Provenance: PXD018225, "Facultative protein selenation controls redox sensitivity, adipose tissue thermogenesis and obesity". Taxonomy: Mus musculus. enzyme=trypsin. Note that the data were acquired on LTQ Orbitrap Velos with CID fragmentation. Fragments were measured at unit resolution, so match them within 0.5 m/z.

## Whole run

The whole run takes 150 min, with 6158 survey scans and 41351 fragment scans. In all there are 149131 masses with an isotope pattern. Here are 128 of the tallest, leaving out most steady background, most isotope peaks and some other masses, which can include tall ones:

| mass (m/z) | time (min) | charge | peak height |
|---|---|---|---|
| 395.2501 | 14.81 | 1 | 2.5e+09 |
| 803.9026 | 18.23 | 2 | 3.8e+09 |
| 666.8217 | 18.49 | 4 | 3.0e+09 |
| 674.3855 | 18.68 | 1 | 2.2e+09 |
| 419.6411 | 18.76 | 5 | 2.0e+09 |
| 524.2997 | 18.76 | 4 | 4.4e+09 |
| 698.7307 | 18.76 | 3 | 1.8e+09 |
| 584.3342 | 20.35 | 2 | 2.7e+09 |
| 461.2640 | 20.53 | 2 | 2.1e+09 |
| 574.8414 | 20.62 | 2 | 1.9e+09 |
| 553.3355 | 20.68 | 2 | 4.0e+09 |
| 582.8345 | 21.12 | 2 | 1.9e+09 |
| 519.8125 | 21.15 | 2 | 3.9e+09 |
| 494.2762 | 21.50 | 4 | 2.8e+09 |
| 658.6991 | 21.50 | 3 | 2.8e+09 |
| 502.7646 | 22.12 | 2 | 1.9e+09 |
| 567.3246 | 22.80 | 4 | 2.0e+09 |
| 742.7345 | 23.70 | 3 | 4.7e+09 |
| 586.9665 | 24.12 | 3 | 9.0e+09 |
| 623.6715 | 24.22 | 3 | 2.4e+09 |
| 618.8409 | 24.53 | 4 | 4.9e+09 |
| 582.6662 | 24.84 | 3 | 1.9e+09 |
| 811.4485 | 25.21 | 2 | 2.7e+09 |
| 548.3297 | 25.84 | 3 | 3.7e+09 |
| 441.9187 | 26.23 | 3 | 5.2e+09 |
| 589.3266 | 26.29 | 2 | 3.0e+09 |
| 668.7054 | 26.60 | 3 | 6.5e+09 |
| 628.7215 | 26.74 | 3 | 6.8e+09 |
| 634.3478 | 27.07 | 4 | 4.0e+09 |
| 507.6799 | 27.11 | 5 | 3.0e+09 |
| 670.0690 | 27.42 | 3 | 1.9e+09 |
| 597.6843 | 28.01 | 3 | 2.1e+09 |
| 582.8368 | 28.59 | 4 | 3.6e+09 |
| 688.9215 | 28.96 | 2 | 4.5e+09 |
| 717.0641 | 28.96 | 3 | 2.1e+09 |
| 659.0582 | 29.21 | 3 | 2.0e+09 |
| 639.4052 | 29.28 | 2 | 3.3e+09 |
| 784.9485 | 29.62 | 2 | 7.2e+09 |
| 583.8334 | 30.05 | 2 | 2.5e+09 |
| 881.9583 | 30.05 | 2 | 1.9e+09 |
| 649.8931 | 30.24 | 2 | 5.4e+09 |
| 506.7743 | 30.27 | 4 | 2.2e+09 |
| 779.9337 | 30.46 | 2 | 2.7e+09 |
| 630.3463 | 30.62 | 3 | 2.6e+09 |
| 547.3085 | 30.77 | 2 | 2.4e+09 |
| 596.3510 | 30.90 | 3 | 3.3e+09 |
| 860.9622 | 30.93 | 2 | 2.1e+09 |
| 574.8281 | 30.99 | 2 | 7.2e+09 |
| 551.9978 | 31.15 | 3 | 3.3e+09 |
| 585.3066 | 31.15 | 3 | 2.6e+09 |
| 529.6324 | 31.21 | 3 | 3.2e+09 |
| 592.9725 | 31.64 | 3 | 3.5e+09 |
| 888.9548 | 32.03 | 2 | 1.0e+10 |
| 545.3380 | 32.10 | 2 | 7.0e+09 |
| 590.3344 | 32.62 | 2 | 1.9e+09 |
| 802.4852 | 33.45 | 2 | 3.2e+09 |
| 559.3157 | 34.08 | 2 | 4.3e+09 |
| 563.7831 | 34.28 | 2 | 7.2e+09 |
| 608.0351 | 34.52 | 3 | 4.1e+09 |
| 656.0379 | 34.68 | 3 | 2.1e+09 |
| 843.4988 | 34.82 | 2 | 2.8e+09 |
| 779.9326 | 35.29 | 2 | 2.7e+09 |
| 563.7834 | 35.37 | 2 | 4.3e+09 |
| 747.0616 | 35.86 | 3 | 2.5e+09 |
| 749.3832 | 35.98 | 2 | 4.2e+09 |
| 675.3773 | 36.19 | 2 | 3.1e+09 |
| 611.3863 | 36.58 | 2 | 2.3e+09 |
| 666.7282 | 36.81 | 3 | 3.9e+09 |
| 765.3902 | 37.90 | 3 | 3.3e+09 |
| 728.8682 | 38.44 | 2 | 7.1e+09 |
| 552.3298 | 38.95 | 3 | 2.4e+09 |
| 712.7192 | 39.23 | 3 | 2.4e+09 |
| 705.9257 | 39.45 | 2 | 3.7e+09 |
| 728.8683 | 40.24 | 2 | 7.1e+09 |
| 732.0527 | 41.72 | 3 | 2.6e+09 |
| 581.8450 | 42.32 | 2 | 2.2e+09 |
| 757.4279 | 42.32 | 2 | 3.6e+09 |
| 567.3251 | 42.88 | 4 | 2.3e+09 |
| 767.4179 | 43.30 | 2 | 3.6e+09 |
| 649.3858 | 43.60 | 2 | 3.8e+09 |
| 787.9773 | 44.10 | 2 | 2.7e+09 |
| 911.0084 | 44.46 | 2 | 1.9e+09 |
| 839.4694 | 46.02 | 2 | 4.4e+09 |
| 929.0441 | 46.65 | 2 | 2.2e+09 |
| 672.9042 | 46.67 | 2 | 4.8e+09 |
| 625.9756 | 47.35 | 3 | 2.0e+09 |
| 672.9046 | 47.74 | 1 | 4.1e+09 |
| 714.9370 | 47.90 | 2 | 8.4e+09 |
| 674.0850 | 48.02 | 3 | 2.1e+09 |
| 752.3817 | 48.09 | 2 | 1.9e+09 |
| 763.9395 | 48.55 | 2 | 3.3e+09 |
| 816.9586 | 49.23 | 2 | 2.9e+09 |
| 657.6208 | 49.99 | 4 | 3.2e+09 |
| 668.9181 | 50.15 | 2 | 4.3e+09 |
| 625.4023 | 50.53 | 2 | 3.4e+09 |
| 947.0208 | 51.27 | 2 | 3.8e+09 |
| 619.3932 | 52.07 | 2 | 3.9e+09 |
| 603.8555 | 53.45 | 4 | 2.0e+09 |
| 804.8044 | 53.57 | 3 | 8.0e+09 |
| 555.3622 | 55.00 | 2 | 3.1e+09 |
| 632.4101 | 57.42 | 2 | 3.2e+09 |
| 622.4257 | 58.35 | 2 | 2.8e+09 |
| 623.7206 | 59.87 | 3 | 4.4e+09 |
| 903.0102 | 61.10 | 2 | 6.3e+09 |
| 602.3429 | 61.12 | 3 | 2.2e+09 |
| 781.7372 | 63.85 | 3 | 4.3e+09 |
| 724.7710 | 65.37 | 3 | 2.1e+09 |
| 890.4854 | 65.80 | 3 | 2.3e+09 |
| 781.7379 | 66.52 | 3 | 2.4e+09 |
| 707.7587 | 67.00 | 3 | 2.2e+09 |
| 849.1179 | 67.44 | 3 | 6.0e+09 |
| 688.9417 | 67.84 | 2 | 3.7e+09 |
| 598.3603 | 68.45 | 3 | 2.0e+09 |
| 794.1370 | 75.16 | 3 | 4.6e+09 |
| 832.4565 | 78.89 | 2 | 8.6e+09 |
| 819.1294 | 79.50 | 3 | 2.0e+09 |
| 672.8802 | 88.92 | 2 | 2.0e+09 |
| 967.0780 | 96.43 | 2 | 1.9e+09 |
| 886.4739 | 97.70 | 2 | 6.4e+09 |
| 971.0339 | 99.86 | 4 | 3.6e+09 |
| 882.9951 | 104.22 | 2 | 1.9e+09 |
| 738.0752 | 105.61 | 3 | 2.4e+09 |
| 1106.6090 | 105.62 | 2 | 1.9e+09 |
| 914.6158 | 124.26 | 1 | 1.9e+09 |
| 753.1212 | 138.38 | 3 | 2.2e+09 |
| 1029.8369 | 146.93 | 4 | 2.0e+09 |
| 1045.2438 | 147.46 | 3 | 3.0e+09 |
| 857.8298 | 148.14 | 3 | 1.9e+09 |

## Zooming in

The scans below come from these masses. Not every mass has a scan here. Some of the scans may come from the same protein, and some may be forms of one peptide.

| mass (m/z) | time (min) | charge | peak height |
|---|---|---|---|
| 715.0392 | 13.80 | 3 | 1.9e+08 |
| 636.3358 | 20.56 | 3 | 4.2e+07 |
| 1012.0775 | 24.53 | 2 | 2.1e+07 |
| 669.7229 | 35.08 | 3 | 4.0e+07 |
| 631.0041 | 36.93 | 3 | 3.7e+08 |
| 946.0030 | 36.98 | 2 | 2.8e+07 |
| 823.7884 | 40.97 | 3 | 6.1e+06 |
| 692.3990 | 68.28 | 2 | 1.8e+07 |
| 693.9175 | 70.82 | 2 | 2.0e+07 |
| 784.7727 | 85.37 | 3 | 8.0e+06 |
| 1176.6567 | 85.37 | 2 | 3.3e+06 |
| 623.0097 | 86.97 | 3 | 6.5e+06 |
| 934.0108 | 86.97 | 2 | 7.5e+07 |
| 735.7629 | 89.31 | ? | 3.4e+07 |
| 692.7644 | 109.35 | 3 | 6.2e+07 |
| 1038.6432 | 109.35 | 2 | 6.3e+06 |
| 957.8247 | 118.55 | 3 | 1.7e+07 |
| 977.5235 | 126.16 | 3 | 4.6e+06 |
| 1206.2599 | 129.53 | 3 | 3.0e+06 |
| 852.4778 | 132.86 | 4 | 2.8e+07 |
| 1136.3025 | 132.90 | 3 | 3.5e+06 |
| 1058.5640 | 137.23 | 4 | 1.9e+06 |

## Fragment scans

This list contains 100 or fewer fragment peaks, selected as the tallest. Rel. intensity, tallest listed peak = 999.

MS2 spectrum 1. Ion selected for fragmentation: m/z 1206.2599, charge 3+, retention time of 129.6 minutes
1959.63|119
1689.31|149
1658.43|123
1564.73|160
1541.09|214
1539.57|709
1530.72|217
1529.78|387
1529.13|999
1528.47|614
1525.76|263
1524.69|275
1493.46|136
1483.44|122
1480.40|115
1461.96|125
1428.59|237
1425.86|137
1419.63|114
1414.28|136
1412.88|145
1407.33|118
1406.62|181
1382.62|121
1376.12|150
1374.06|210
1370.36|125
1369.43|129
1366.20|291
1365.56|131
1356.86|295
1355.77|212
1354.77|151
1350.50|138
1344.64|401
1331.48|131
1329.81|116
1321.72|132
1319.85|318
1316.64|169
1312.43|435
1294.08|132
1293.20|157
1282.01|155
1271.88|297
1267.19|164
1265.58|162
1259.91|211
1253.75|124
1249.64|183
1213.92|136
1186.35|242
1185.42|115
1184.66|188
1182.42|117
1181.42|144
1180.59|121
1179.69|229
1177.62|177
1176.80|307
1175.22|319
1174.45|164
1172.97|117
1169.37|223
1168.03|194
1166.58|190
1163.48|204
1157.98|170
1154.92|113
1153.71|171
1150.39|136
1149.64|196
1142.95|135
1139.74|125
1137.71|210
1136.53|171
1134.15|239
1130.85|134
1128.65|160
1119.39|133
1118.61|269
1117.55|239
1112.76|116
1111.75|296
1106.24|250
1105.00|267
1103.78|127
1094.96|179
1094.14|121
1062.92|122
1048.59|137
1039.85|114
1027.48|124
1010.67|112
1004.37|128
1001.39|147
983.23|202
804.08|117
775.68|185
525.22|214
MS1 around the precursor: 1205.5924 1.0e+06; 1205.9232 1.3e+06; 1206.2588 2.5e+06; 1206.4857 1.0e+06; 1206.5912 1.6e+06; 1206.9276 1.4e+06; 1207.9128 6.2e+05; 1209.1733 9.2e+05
Labelled peaks: no assignments
Rank 1: unknown

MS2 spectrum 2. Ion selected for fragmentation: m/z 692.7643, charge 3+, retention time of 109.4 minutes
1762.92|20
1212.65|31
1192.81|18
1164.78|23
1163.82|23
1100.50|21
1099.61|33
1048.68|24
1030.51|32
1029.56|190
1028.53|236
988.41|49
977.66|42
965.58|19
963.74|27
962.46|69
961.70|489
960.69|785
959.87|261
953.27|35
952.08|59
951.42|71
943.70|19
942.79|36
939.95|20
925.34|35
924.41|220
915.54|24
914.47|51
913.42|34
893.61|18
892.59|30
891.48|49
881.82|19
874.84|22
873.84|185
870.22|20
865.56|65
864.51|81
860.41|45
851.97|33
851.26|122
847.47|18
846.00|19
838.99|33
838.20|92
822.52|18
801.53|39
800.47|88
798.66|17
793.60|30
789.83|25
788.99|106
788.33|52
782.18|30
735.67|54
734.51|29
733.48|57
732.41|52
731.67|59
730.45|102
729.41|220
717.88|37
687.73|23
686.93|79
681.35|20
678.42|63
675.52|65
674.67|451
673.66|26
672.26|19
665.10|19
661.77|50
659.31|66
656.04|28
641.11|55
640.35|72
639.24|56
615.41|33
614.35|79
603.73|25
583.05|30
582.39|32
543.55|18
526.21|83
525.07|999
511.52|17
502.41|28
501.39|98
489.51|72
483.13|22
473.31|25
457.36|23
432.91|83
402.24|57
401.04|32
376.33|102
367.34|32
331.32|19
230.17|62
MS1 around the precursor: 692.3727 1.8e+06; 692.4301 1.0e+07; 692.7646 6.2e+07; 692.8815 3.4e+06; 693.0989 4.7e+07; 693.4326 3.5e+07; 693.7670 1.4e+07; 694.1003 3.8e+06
Labelled peaks: y1 +K(tmt) at 376.33; y2 +K(tmt) at 733.48; y2^2+ at 367.34; y3 +M at 864.51; y3^2+ at 432.91; y4 +L at 977.66; y5 +A at 1048.68; y5^2+ at 525.07; y6 +D at 1163.82; y6^2+ at 582.39; y8^2+ +AI at 674.67; y11^2+ +VLD at 838.20; y12^2+ +A at 873.84; b2 +(tmt)-TA at 402.24; b3 +V at 501.39; b4 +L at 614.35; b5 +D at 729.41; b6 +A at 800.47; b7 +I at 913.42; b7^2+ at 457.36; b8 +D at 1028.53; b9 +A at 1099.61; b10 +L at 1212.65; b12^2+ +MK(tmt) at 851.26; y4-NH3 at 960.69; a3 at 473.31; b3 13C at 502.41; b4 13C at 615.41; b5 13C at 730.45; y2 13C at 734.51; b6 13C at 801.53; y4-NH3 13C at 961.70; b8 13C at 1029.56; b9 13C at 1100.50
Rank 1: (tmt)-TAVLDAIDALMK(tmt)K(tmt)
Match probability: 99%
Protein: Ran GTPase-activating protein 1 (Rangap1, P46061)

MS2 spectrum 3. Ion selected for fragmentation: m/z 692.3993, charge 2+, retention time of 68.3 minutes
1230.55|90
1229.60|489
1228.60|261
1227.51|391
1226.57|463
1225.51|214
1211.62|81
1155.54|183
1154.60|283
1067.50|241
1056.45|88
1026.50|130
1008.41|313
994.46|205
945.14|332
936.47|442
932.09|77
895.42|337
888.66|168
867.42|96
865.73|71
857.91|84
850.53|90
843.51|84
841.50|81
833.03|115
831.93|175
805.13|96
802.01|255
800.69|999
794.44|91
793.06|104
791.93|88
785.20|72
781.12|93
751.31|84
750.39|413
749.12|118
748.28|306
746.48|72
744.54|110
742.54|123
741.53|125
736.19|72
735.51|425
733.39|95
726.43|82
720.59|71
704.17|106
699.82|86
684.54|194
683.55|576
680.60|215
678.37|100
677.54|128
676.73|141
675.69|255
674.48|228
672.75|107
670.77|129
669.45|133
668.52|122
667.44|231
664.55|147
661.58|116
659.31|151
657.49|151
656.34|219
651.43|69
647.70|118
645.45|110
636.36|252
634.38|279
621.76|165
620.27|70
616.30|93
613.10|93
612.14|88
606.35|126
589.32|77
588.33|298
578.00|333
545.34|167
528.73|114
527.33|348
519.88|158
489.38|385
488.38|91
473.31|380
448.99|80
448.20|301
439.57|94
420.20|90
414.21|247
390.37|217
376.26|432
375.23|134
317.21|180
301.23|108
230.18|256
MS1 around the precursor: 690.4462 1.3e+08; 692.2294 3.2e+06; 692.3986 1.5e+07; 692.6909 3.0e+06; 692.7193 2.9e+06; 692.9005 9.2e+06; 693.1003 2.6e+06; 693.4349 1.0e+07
Labelled peaks: y1 +K(tmt) at 376.26; y2 +L at 489.38; y3 +F at 636.36; y4 +N at 750.39; y5 +W at 936.47; y6 +M at 1067.50; b1 +(tmt)-S at 317.21; b2 +M at 448.20; b3 +W at 634.38; b4 +N at 748.28; b5 +F at 895.42; b6 +L at 1008.41; y4-NH3 at 733.39; b3-H2O at 616.30; a2 at 420.20; a3 at 606.35; p-H2O^2+ at 683.55; b4 13C at 749.12; y4 13C at 751.31
Rank 1: (tmt)-SMWNFLK(tmt)
Match probability: 99%
Protein: Peroxisomal biogenesis factor 3 (Pex3, Q9QXY9)

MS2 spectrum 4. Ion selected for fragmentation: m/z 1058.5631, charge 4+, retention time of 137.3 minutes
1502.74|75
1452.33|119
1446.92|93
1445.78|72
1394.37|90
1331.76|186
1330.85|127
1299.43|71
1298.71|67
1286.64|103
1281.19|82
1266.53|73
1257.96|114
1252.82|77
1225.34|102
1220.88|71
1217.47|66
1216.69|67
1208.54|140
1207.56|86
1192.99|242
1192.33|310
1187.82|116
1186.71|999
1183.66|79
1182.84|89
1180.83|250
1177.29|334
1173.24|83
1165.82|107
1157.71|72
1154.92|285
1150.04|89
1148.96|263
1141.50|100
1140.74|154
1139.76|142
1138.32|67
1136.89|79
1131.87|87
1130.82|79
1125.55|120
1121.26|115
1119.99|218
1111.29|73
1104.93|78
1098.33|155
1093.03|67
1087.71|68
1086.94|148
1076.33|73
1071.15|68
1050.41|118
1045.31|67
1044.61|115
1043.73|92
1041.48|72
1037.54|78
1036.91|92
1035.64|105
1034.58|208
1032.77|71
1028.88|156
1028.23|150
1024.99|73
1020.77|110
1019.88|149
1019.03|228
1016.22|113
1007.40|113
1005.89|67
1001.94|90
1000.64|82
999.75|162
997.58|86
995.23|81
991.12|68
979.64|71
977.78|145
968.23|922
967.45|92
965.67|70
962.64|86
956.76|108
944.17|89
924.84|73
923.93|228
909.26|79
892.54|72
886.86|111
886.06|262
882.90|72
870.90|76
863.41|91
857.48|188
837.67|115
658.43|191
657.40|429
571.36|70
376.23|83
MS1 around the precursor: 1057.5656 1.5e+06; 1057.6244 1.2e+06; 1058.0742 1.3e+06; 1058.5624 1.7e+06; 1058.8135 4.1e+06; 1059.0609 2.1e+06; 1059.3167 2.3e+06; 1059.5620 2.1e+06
Labelled peaks: y1 +K(tmt) at 376.23; y4 +PLA at 657.40; y6 +SL at 857.48; y7 +V at 956.76; y8 +S at 1043.73; y11 +SLS at 1330.85; y12 +N(deam) at 1445.78; y16^2+ at 909.26; y17^2+ +H at 977.78; y18^2+ +Q at 1041.48; y19^2+ +L at 1098.33; b3 +(tmt)-LLD at 571.36; b15^2+ at 1019.03; b17^2+ +LQ at 1139.76; b18^2+ +H at 1208.54; b23^3+ at 968.23; b30^3+ at 1192.33; y4 13C at 658.43
Rank 1: (tmt)-LLDNMAEFFRPTEQDLQHGNSIN(deam)SLSSVSLPLAK(tmt)
Match probability: 30%
Other candidates: (tmt)-LLDNMAEFFRPTEQDLQHGN(deam)SINSLSSVSLPLAK(tmt) - 25%; (tmt)-LLDNMAEFFRPTEQDLQ(deam)HGNSINSLSSVSLPLAK(tmt) - 15%; none of these - 30%
The site of the modification is ambiguous.
Protein: Peroxisomal biogenesis factor 3 (Pex3, Q9QXY9), if the peptide is right

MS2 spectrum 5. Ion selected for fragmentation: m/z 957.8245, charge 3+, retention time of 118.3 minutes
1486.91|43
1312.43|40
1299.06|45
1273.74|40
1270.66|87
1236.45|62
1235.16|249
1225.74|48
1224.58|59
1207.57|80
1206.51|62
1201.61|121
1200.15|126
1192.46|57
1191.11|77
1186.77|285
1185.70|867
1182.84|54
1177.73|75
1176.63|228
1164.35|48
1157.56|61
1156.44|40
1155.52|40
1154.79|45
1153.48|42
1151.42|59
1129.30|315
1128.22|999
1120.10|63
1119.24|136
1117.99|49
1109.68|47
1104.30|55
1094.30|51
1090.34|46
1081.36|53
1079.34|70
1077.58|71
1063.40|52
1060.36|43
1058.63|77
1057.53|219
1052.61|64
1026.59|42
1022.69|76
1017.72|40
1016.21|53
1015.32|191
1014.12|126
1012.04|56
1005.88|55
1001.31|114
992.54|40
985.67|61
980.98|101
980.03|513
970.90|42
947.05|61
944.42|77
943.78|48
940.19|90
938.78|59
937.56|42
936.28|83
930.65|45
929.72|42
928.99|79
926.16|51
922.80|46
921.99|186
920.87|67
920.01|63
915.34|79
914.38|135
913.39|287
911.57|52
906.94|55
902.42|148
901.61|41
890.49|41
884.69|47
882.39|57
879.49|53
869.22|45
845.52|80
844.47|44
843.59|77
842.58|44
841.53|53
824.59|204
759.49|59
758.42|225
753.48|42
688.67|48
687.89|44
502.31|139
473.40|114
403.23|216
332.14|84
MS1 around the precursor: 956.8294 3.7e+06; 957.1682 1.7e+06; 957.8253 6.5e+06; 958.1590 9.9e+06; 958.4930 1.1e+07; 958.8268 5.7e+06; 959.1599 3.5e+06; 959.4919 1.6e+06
Labelled peaks: y2 +PK(tmt) at 473.40; y5 +PTS at 758.42; y6 +S at 845.52; y7 +G at 902.42; y14^2+ at 824.59; y17^2+ +PTL at 980.03; y20^2+ +PQA at 1128.22; y21^2+ +D at 1185.70; y22^2+ +V at 1235.16; y23^2+ +A at 1270.66; b3 +(ac)-AAF at 332.14; b4 +A at 403.23; b5 +V at 502.31; b9 at 913.39; b12 +PTL at 1224.58; b20^2+ at 1014.12; b21^2+ +S at 1057.53; b24^2+ +PTS at 1200.15; y20-H2O^2+ at 1119.24; y21-H2O^2+ at 1176.63; b12-NH3 at 1207.57; y8 or y18^2+ at 1015.32; y5 13C at 759.49; b9 13C at 914.38; b12 13C at 1225.74
Rank 1: (ac)-AAFAVDPQAPTLGSEPMMLGSPTSPK(tmt)
Match probability: 99%
Protein: Nucleoporin NUP35 (Nup35, Q8R4R6)

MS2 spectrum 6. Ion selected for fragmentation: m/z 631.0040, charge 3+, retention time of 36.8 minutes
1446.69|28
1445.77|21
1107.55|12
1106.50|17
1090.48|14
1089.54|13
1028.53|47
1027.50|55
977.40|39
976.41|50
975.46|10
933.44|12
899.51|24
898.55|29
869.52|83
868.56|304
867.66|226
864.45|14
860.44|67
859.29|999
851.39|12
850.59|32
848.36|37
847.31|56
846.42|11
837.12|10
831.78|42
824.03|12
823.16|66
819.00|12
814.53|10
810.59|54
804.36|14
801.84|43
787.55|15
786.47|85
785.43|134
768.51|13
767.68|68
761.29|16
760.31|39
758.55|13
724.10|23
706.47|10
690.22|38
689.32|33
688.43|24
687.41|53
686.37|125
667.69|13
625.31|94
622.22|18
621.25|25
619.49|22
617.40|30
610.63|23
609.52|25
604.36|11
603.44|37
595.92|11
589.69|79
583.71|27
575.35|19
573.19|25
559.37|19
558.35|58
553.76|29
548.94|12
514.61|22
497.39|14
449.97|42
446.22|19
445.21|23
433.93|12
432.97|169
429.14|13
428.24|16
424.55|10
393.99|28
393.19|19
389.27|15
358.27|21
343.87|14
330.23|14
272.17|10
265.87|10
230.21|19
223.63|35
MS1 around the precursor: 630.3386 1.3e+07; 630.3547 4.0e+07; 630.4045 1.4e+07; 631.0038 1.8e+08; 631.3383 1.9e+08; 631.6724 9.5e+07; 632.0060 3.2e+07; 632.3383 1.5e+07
Labelled peaks: y7^2+ at 432.97; y9^2+ +IE at 553.76; y10^2+ +V at 603.44; y12 +LQ at 1446.69; b1 +(tmt)-Q at 358.27; b2 +S at 445.21; b3 +L at 558.35; b4 +Q at 686.37; b5 +V at 785.43; b6 +I at 898.55; b7 +E at 1027.50; b11 at 1445.77; b13^2+ +RD at 859.29; y5-NH3 at 689.32; y6-NH3 at 760.31; y7-NH3 at 847.31; y8-NH3 at 976.41; p-H2O^3+ at 625.31; b3 13C at 559.37; b4 13C at 687.41; y6-NH3 13C at 761.29; b5 13C at 786.47; y7-NH3 13C at 848.36; y8-NH3 13C at 977.40
Rank 1: (tmt)-QSLQVIESAMERDR
Match probability: 99%
Protein: ATP-dependent Clp protease proteolytic subunit, mitochondrial (Clpp, O88696)

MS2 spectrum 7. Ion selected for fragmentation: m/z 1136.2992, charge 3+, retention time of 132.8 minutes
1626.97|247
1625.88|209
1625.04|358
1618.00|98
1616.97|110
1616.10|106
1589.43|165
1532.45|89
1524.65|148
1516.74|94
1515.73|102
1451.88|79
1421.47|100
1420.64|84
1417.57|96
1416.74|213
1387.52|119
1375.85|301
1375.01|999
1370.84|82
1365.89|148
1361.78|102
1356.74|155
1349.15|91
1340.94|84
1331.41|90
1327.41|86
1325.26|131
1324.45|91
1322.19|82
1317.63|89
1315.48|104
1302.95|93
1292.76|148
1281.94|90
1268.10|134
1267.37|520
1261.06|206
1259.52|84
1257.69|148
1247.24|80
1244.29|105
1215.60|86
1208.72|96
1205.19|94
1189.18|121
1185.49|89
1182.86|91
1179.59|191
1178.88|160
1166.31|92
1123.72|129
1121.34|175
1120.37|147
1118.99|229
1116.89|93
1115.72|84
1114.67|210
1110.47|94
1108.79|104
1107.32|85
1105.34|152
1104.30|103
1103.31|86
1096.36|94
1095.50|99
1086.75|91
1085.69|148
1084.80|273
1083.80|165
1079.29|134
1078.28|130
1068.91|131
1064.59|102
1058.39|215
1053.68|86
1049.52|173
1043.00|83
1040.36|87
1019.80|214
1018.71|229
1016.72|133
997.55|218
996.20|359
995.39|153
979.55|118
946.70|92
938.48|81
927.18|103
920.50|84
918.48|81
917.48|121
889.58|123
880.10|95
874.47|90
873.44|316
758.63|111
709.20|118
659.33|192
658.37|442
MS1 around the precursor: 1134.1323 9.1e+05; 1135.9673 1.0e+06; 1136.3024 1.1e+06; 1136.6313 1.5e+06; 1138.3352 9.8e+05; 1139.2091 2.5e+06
Labelled peaks: y6 at 658.37; y8 +FD at 920.50; y9 +E at 1049.52; y12 +EIE at 1420.64; y13^2+ +K(tmt) at 889.58; y18^2+ at 1267.37; y23^2+ at 1532.45; b6 at 873.44; b9 +AK(tmt)D at 1416.74; b13^2+ at 1058.39; b14^2+ +I at 1114.67; b18^2+ at 1375.01; y6 13C at 659.33; b6 13C at 874.47; b9 13C at 1417.57
Rank 1: (tmt)-LNTAEDAK(tmt)DVIK(tmt)EIEEFDGLEALR isolated at M+1
Match probability: 30%
Other candidates: (tmt)-LN(deam)TAEDAK(tmt)DVIK(tmt)EIEEFDGLEALR - 10%; none of these - 60%
Either deamidation, or the instrument picked a heavier isotope.
Protein: Ran GTPase-activating protein 1 (Rangap1, P46061), if the peptide is right

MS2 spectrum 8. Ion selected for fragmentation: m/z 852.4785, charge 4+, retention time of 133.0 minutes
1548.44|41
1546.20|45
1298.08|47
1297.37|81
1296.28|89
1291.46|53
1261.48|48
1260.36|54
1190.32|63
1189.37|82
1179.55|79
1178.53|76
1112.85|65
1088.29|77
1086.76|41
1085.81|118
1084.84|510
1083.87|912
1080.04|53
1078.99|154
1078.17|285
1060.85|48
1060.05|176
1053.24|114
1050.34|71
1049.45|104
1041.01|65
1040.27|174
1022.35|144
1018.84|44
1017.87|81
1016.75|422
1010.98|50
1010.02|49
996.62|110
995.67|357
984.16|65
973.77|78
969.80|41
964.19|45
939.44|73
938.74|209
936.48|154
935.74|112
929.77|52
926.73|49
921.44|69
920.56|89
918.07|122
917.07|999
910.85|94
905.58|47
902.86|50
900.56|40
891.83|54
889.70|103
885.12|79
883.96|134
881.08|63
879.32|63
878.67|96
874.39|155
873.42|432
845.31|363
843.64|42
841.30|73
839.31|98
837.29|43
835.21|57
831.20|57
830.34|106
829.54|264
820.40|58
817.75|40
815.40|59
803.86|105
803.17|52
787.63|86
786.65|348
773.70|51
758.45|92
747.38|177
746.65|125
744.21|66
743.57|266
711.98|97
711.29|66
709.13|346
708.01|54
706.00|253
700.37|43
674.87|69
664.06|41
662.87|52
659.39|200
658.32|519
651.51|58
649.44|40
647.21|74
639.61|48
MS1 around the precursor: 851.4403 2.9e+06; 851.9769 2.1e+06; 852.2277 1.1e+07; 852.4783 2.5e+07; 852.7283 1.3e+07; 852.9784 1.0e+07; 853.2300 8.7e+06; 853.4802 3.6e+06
Labelled peaks: y6 at 658.32; y8 +FD at 920.56; y9 +E at 1049.45; y10 +E at 1178.53; y13^2+ +K(tmt)EI at 889.70; y15^2+ +VI at 995.67; y16^2+ +D at 1053.24; y18^3+ +AK(tmt) at 845.31; b5 at 758.45; b6 +D at 873.42; b9^2+ +AK(tmt)D at 709.13; b13^3+ at 706.00; b14^3+ +I at 743.57; b15^3+ +E at 786.65; b17^3+ +EF at 878.67; b18^3+ +D at 917.07; b21^3+ +GLE at 1016.75; b23^3+ +AL at 1078.17; y6 13C at 659.39; b6 13C at 874.39; y9 13C at 1050.34
Rank 1: (tmt)-LNTAEDAK(tmt)DVIK(tmt)EIEEFDGLEALR isolated at M+1
Match probability: 98%
Protein: Ran GTPase-activating protein 1 (Rangap1, P46061)

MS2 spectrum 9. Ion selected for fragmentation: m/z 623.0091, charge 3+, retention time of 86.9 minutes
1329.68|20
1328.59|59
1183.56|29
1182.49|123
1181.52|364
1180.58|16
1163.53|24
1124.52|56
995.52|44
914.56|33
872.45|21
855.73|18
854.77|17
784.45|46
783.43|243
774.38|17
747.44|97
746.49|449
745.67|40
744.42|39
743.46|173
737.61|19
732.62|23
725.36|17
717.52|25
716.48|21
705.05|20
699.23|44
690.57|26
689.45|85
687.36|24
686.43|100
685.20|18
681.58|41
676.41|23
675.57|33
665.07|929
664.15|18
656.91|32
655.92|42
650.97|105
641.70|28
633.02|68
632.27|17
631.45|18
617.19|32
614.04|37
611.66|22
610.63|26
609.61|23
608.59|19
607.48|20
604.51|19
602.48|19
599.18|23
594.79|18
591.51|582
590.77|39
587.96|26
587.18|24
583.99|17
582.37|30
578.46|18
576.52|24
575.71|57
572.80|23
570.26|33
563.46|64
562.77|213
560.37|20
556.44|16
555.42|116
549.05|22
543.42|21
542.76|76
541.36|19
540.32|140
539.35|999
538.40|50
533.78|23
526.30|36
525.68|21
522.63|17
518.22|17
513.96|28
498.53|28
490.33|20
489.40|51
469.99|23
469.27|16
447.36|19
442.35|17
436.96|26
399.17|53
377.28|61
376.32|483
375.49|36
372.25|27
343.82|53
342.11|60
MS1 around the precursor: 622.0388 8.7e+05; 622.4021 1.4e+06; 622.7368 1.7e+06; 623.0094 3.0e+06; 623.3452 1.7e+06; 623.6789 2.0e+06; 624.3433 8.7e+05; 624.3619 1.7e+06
Labelled peaks: y1 +K(tmt) at 376.32; y2 +Y at 539.35; y3 +F at 686.43; y4 +G at 743.46; y4^2+ at 372.25; y5 +E at 872.45; y7^2+ +PD at 542.76; b3 +(tmt)-LVI at 555.42; b4 +C(nem) at 783.43; b6 +PD at 995.52; b7 +E at 1124.52; b7^2+ at 562.77; b8 +G at 1181.52; b8^2+ at 591.51; b9 +F at 1328.59; b9^2+ at 665.07; b10^2+ +Y at 746.49; y1 13C at 377.28; y2 13C at 540.32; b3 13C at 556.44; y3 13C at 687.36; y4 13C at 744.42; b4 13C at 784.45; b8 13C at 1182.49; b9 13C at 1329.68
Rank 1: (tmt)-LVIC(nem)PDEGFYK(tmt)
Match probability: 99%
Protein: NEDD8-conjugating enzyme Ubc12 (Ube2m, P61082)

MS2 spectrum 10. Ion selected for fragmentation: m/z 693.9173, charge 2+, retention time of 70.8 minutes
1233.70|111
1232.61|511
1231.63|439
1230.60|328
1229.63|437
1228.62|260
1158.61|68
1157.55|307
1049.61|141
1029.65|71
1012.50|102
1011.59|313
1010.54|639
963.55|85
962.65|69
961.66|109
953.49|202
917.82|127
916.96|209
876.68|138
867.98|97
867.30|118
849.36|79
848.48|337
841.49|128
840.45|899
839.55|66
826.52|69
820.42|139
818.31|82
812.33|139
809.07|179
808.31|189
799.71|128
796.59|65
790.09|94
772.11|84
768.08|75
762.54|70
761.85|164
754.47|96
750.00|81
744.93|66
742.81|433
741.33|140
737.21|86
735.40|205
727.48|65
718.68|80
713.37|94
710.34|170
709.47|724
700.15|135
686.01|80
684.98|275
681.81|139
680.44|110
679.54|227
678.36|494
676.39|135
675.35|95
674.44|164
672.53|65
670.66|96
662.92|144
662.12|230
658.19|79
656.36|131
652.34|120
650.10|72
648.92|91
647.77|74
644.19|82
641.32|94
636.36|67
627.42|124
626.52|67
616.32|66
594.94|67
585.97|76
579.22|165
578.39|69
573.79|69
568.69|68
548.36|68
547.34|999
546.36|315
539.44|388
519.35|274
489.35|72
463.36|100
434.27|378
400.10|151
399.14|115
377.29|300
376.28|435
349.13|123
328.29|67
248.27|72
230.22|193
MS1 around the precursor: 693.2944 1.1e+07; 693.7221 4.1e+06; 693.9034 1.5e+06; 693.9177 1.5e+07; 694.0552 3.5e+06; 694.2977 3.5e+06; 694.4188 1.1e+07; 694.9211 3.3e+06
Labelled peaks: y1 +K(tmt) at 376.28; y2 +Y at 539.44; y3 +L at 652.34; y4 +G at 709.47; y5 +M at 840.45; y6 +I at 953.49; y7 +G at 1010.54; b2 +(tmt)-FG at 434.27; b3 +I at 547.34; b4 +M at 678.36; b5 +G at 735.40; b6 +L at 848.48; a3 at 519.35; p-H2O^2+ at 684.98; b3 13C at 548.36; b4 13C at 679.54; y4 13C at 710.34; y5 13C at 841.49; b6 13C at 849.36
Rank 1: (tmt)-FGIMGLYK(tmt)
Match probability: 99%
Protein: Peroxisomal membrane protein PMP34 (Slc25a17, O70579)

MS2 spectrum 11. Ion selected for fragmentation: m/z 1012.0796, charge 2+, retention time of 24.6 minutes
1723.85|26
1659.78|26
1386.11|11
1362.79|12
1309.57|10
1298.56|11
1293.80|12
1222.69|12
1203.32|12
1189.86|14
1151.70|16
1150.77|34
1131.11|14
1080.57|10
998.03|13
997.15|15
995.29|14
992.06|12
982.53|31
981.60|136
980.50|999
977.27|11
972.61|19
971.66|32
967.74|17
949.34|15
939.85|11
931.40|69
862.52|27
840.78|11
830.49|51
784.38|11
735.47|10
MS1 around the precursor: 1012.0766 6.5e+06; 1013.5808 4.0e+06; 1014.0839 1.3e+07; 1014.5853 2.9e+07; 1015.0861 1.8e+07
Labelled peaks: y6 at 980.50; y8 +AV at 1150.77; y5-NH3 at 862.52; a13 at 1723.85; y6 13C at 981.60; y8 13C at 1151.70
Rank 1: (tmt)-APSM(ox)VAAAVTYSK(tmt)PR
Match probability: 60%
Other candidates: none of these - 40%
Protein: ATP synthase F(0) complex subunit g, mitochondrial (Atp5mg, Q9CPQ8), if the peptide is right

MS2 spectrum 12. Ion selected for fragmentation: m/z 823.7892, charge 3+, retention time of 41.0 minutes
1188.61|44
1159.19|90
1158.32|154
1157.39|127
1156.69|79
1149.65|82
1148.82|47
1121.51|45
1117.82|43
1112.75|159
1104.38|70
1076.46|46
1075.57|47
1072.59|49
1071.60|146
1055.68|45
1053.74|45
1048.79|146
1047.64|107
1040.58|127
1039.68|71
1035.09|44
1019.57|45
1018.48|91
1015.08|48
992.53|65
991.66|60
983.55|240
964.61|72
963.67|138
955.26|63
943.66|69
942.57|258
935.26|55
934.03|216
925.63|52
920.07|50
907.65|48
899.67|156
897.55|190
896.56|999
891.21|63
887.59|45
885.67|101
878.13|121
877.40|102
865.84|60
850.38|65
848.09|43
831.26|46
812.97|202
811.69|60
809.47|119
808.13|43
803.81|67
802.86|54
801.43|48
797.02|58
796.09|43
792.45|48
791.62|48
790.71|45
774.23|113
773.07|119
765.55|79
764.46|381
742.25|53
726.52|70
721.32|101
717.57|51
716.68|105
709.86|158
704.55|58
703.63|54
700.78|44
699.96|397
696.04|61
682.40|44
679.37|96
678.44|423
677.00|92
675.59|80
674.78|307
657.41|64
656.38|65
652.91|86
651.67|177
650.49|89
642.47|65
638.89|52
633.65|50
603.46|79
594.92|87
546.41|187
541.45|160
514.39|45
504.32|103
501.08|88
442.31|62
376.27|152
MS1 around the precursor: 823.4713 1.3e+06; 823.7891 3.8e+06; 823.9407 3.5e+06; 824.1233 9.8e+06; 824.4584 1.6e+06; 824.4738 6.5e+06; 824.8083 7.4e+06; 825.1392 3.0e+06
Labelled peaks: y1 +K(tmt) at 376.27; y2 +Q at 504.32; y3 +V at 603.46; y6 +PEL at 942.57; y7 +E at 1071.60; y14^2+ at 896.56; y16^3+ +VH at 677.00; b2 +(tmt)-VL at 442.31; b3 +V at 541.45; b4 +H at 678.44; b7^2+ +PPQ at 501.08; b11^2+ at 699.96; b12^2+ +E at 764.46; b13^2+ +P at 812.97; b14^2+ +E at 877.40; b15^2+ +L at 934.03; b17^2+ +VQ at 1047.64; a4 at 650.49; b16^2+ or b7-NH3 at 983.55; b4 13C at 679.37; y6 13C at 943.66; y7 13C at 1072.59
Rank 1: (tmt)-VLVHPPQD(-h2o)GEDEPELVQK(tmt)
Match probability: 35%
Other candidates: (tmt)-VLVHPPQDGED(-h2o)EPELVQK(tmt) - 30%; (tmt)-VLVHPPQDGE(-h2o)DEPELVQK(tmt) - 20%; none of these - 15%
The site of the modification is ambiguous.
Protein: ATP-dependent Clp protease proteolytic subunit, mitochondrial (Clpp, O88696)

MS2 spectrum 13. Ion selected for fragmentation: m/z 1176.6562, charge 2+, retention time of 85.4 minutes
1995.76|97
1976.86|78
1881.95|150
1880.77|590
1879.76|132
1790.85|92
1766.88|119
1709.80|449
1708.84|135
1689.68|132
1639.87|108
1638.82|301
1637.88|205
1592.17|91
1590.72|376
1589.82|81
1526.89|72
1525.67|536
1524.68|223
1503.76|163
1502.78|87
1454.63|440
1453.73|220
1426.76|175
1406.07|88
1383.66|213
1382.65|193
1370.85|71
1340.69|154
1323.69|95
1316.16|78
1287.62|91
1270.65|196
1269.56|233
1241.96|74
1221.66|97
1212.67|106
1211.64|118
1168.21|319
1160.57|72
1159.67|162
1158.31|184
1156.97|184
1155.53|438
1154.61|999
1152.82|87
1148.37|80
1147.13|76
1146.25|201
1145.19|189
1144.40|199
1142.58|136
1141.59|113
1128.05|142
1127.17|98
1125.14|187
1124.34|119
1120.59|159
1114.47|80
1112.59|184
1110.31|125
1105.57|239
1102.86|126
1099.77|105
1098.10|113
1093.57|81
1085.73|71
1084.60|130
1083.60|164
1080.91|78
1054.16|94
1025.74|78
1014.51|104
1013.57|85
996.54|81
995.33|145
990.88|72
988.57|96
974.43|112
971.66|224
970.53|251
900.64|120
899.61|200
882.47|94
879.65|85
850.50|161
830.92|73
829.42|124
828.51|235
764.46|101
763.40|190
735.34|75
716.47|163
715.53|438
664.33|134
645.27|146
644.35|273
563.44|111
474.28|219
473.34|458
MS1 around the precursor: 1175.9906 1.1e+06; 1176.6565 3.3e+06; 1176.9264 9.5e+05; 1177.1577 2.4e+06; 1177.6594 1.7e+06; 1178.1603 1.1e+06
Labelled peaks: y2 +PK(tmt) at 473.34; y4 +GN at 644.35; y5 +A at 715.53; y6 +L at 828.51; y7 +A at 899.61; y8 +A at 970.53; y9 +L at 1083.60; y10 +Q at 1211.64; y12 +YQ at 1502.78; y13 +S at 1589.82; y17^2+ at 988.57; b3 +(tmt)-FGE at 563.44; b4 +T at 664.33; b5 +V at 763.40; b6 +S at 850.50; b7 +Y at 1013.57; b8 +Q at 1141.59; b9 +Q at 1269.56; b10 +L at 1382.65; b11 +A at 1453.73; b12 +A at 1524.68; b13 +L at 1637.88; b14 +A at 1708.84; b17 +GNP at 1976.86; y7-NH3 at 882.47; a5 at 735.34; y4 13C at 645.27; y5 13C at 716.47; b5 13C at 764.46; y6 13C at 829.42; y7 13C at 900.64; y9 13C at 1084.60; y10 13C at 1212.67; b9 13C at 1270.65
Rank 1: (tmt)-FGETVSYQQLAALAGNPK(tmt)
Match probability: 99%
Protein: Methylated-DNA--protein-cysteine methyltransferase (Mgmt, P26187)

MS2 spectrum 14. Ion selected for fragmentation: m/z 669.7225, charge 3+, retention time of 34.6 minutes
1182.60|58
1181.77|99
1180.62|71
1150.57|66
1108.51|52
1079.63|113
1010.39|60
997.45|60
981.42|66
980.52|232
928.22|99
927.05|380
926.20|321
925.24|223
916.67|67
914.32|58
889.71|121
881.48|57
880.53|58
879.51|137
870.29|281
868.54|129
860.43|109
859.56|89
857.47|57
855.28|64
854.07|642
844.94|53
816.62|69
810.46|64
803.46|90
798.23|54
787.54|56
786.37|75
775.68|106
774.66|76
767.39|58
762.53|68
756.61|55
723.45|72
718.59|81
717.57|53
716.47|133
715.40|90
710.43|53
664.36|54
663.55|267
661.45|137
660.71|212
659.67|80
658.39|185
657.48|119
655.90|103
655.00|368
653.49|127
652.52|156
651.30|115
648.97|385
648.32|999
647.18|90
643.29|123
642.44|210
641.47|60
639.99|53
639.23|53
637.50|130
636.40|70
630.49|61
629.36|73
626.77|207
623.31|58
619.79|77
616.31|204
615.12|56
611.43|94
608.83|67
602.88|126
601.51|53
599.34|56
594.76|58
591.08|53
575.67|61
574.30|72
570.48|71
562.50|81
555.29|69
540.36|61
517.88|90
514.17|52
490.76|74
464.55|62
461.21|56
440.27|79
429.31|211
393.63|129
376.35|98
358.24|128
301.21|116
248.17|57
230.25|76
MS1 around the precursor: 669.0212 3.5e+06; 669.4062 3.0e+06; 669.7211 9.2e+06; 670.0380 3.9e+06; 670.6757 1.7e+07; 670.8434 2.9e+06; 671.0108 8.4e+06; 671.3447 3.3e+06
Labelled peaks: y3 +K(tmt)PR at 629.36; y4 +S at 716.47; y5 +Y at 879.51; y6 +T at 980.52; y7 +V at 1079.63; y7^2+ at 540.36; y8 +A at 1150.57; y10^2+ +AA at 647.18; y14^2+ at 854.07; b1 +(tmt)-A at 301.21; b4 +PSM at 616.31; b5 +V at 715.40; b6 +A at 786.37; b7 +A at 857.47; b7^2+ at 429.31; b13^2+ at 868.54; b11-H2O^2+ at 637.50; b13-H2O^2+ at 859.56; y9^2+ or y3-H2O at 611.43; y4 13C at 717.57; y5 13C at 880.53; y6 13C at 981.42
Rank 1: (tmt)-APSMVAAAVTYSK(tmt)PR
Match probability: 99%
Protein: ATP synthase F(0) complex subunit g, mitochondrial (Atp5mg, Q9CPQ8)

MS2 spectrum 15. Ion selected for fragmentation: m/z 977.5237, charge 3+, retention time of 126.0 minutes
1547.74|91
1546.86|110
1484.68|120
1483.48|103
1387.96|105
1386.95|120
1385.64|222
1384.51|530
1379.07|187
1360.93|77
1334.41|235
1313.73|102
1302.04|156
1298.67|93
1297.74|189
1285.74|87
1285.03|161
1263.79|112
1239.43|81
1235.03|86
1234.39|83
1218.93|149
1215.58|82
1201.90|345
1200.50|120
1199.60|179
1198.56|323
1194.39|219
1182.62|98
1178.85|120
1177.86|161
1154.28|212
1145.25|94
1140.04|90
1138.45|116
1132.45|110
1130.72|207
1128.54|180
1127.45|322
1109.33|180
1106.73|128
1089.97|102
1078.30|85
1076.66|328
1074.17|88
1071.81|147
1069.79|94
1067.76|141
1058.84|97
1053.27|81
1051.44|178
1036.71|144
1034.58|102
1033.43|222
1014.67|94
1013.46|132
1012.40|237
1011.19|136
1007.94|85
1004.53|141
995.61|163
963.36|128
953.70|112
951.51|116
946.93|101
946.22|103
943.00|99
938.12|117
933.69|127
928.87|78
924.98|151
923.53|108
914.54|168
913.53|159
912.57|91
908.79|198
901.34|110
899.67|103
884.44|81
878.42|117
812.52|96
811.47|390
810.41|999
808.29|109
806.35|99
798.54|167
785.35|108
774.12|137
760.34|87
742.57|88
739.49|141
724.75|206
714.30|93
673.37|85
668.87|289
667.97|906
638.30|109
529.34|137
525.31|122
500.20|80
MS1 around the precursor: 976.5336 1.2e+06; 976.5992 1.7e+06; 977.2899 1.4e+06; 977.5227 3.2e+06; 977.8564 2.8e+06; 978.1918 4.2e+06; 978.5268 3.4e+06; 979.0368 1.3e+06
Labelled peaks: y4 at 500.20; y6 +TL at 714.30; y7 +A at 785.35; y8 +Q at 913.53; y10 +DV at 1127.45; y11 +A at 1198.56; y13 +SV at 1384.51; y14^2+ +V at 742.57; y22^2+ at 1201.90; b3 +(tmt)-VAE at 529.34; b5 +PL at 739.49; b6 +A at 810.41; b10^2+ at 667.97; b12 +LV at 1546.86; b12^2+ at 774.12; y9 or y18^2+ at 1012.40; b6 13C at 811.47; y10 13C at 1128.54; y11 13C at 1199.60; y13 13C at 1385.64; b12 13C at 1547.74
Rank 1: (tmt)-VAEPLAPC(nem)QALVSVADVQATLHGMR
Match probability: 99%
Protein: Serine/threonine-protein phosphatase 6 regulatory subunit 1 (Ppp6r1, Q7TSI3)

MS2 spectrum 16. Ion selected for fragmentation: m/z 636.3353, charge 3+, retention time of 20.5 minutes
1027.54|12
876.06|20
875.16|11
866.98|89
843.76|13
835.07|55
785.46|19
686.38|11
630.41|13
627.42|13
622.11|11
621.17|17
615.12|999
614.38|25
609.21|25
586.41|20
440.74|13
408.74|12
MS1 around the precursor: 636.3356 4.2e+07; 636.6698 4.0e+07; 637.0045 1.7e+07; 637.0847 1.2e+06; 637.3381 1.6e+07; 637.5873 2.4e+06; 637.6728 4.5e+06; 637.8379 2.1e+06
Labelled peaks: b7 at 1027.54; b13^2+ at 866.98
Rank 1: (tmt)-QSLQVIESAM(ox)ERDR
Match probability: 90%
Protein: ATP-dependent Clp protease proteolytic subunit, mitochondrial (Clpp, O88696)

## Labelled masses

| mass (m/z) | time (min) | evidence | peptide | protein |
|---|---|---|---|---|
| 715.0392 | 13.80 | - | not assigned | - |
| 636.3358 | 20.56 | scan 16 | (tmt)-QSLQVIESAM(ox)ERDR | Clpp |
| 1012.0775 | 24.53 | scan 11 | (tmt)-APSM(ox)VAAAVTYSK(tmt)PR (uncertain) | Atp5mg, if the peptide is right |
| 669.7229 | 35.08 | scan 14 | (tmt)-APSMVAAAVTYSK(tmt)PR | Atp5mg |
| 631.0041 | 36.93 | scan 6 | (tmt)-QSLQVIESAMERDR | Clpp |
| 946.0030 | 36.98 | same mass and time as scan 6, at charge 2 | (tmt)-QSLQVIESAMERDR | Clpp |
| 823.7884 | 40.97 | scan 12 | (tmt)-VLVHPPQD(-h2o)GEDEPELVQK(tmt) (site uncertain) | Clpp |
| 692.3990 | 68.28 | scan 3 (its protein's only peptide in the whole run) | (tmt)-SMWNFLK(tmt) | Pex3 (rests on one peptide) |
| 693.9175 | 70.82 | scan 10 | (tmt)-FGIMGLYK(tmt) | Slc25a17 |
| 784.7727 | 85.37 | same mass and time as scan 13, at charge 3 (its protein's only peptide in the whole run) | (tmt)-FGETVSYQQLAALAGNPK(tmt) | Mgmt (rests on one peptide) |
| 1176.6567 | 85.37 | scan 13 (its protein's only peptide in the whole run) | (tmt)-FGETVSYQQLAALAGNPK(tmt) | Mgmt (rests on one peptide) |
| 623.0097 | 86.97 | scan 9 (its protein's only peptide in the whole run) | (tmt)-LVIC(nem)PDEGFYK(tmt) | Ube2m (rests on one peptide) |
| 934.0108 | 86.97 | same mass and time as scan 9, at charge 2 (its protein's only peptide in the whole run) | (tmt)-LVIC(nem)PDEGFYK(tmt) | Ube2m (rests on one peptide) |
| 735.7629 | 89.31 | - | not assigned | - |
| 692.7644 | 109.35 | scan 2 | (tmt)-TAVLDAIDALMK(tmt)K(tmt) | Rangap1 |
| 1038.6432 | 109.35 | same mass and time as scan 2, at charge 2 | (tmt)-TAVLDAIDALMK(tmt)K(tmt) | Rangap1 |
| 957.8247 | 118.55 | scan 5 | (ac)-AAFAVDPQAPTLGSEPMMLGSPTSPK(tmt) | Nup35 |
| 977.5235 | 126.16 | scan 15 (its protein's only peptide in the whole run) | (tmt)-VAEPLAPC(nem)QALVSVADVQATLHGMR | Ppp6r1 (rests on one peptide) |
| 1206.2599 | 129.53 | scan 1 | not assigned | - |
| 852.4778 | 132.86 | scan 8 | (tmt)-LNTAEDAK(tmt)DVIK(tmt)EIEEFDGLEALR isolated at M+1 | Rangap1 |
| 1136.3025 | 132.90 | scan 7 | (tmt)-LNTAEDAK(tmt)DVIK(tmt)EIEEFDGLEALR isolated at M+1 (only a guess) | Rangap1, if the peptide is right |
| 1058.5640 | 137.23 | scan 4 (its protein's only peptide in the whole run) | (tmt)-LLDNMAEFFRPTEQDLQHGNSIN(deam)SLSSVSLPLAK(tmt) (only a guess) | Pex3, if the peptide is right (rests on one peptide) |

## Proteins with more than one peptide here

- Scans 2 and 8: 2 peptides of Ran GTPase-activating protein 1 (Rangap1, P46061). These scans cover residues 32-55 and 490-502 of its 589 residues. Scan 7 may belong here too.
- Scans 6, 12 and 16: 2 peptides of ATP-dependent Clp protease proteolytic subunit, mitochondrial (Clpp, O88696). These scans cover residues 211-224 and 240-257 of its 272 residues.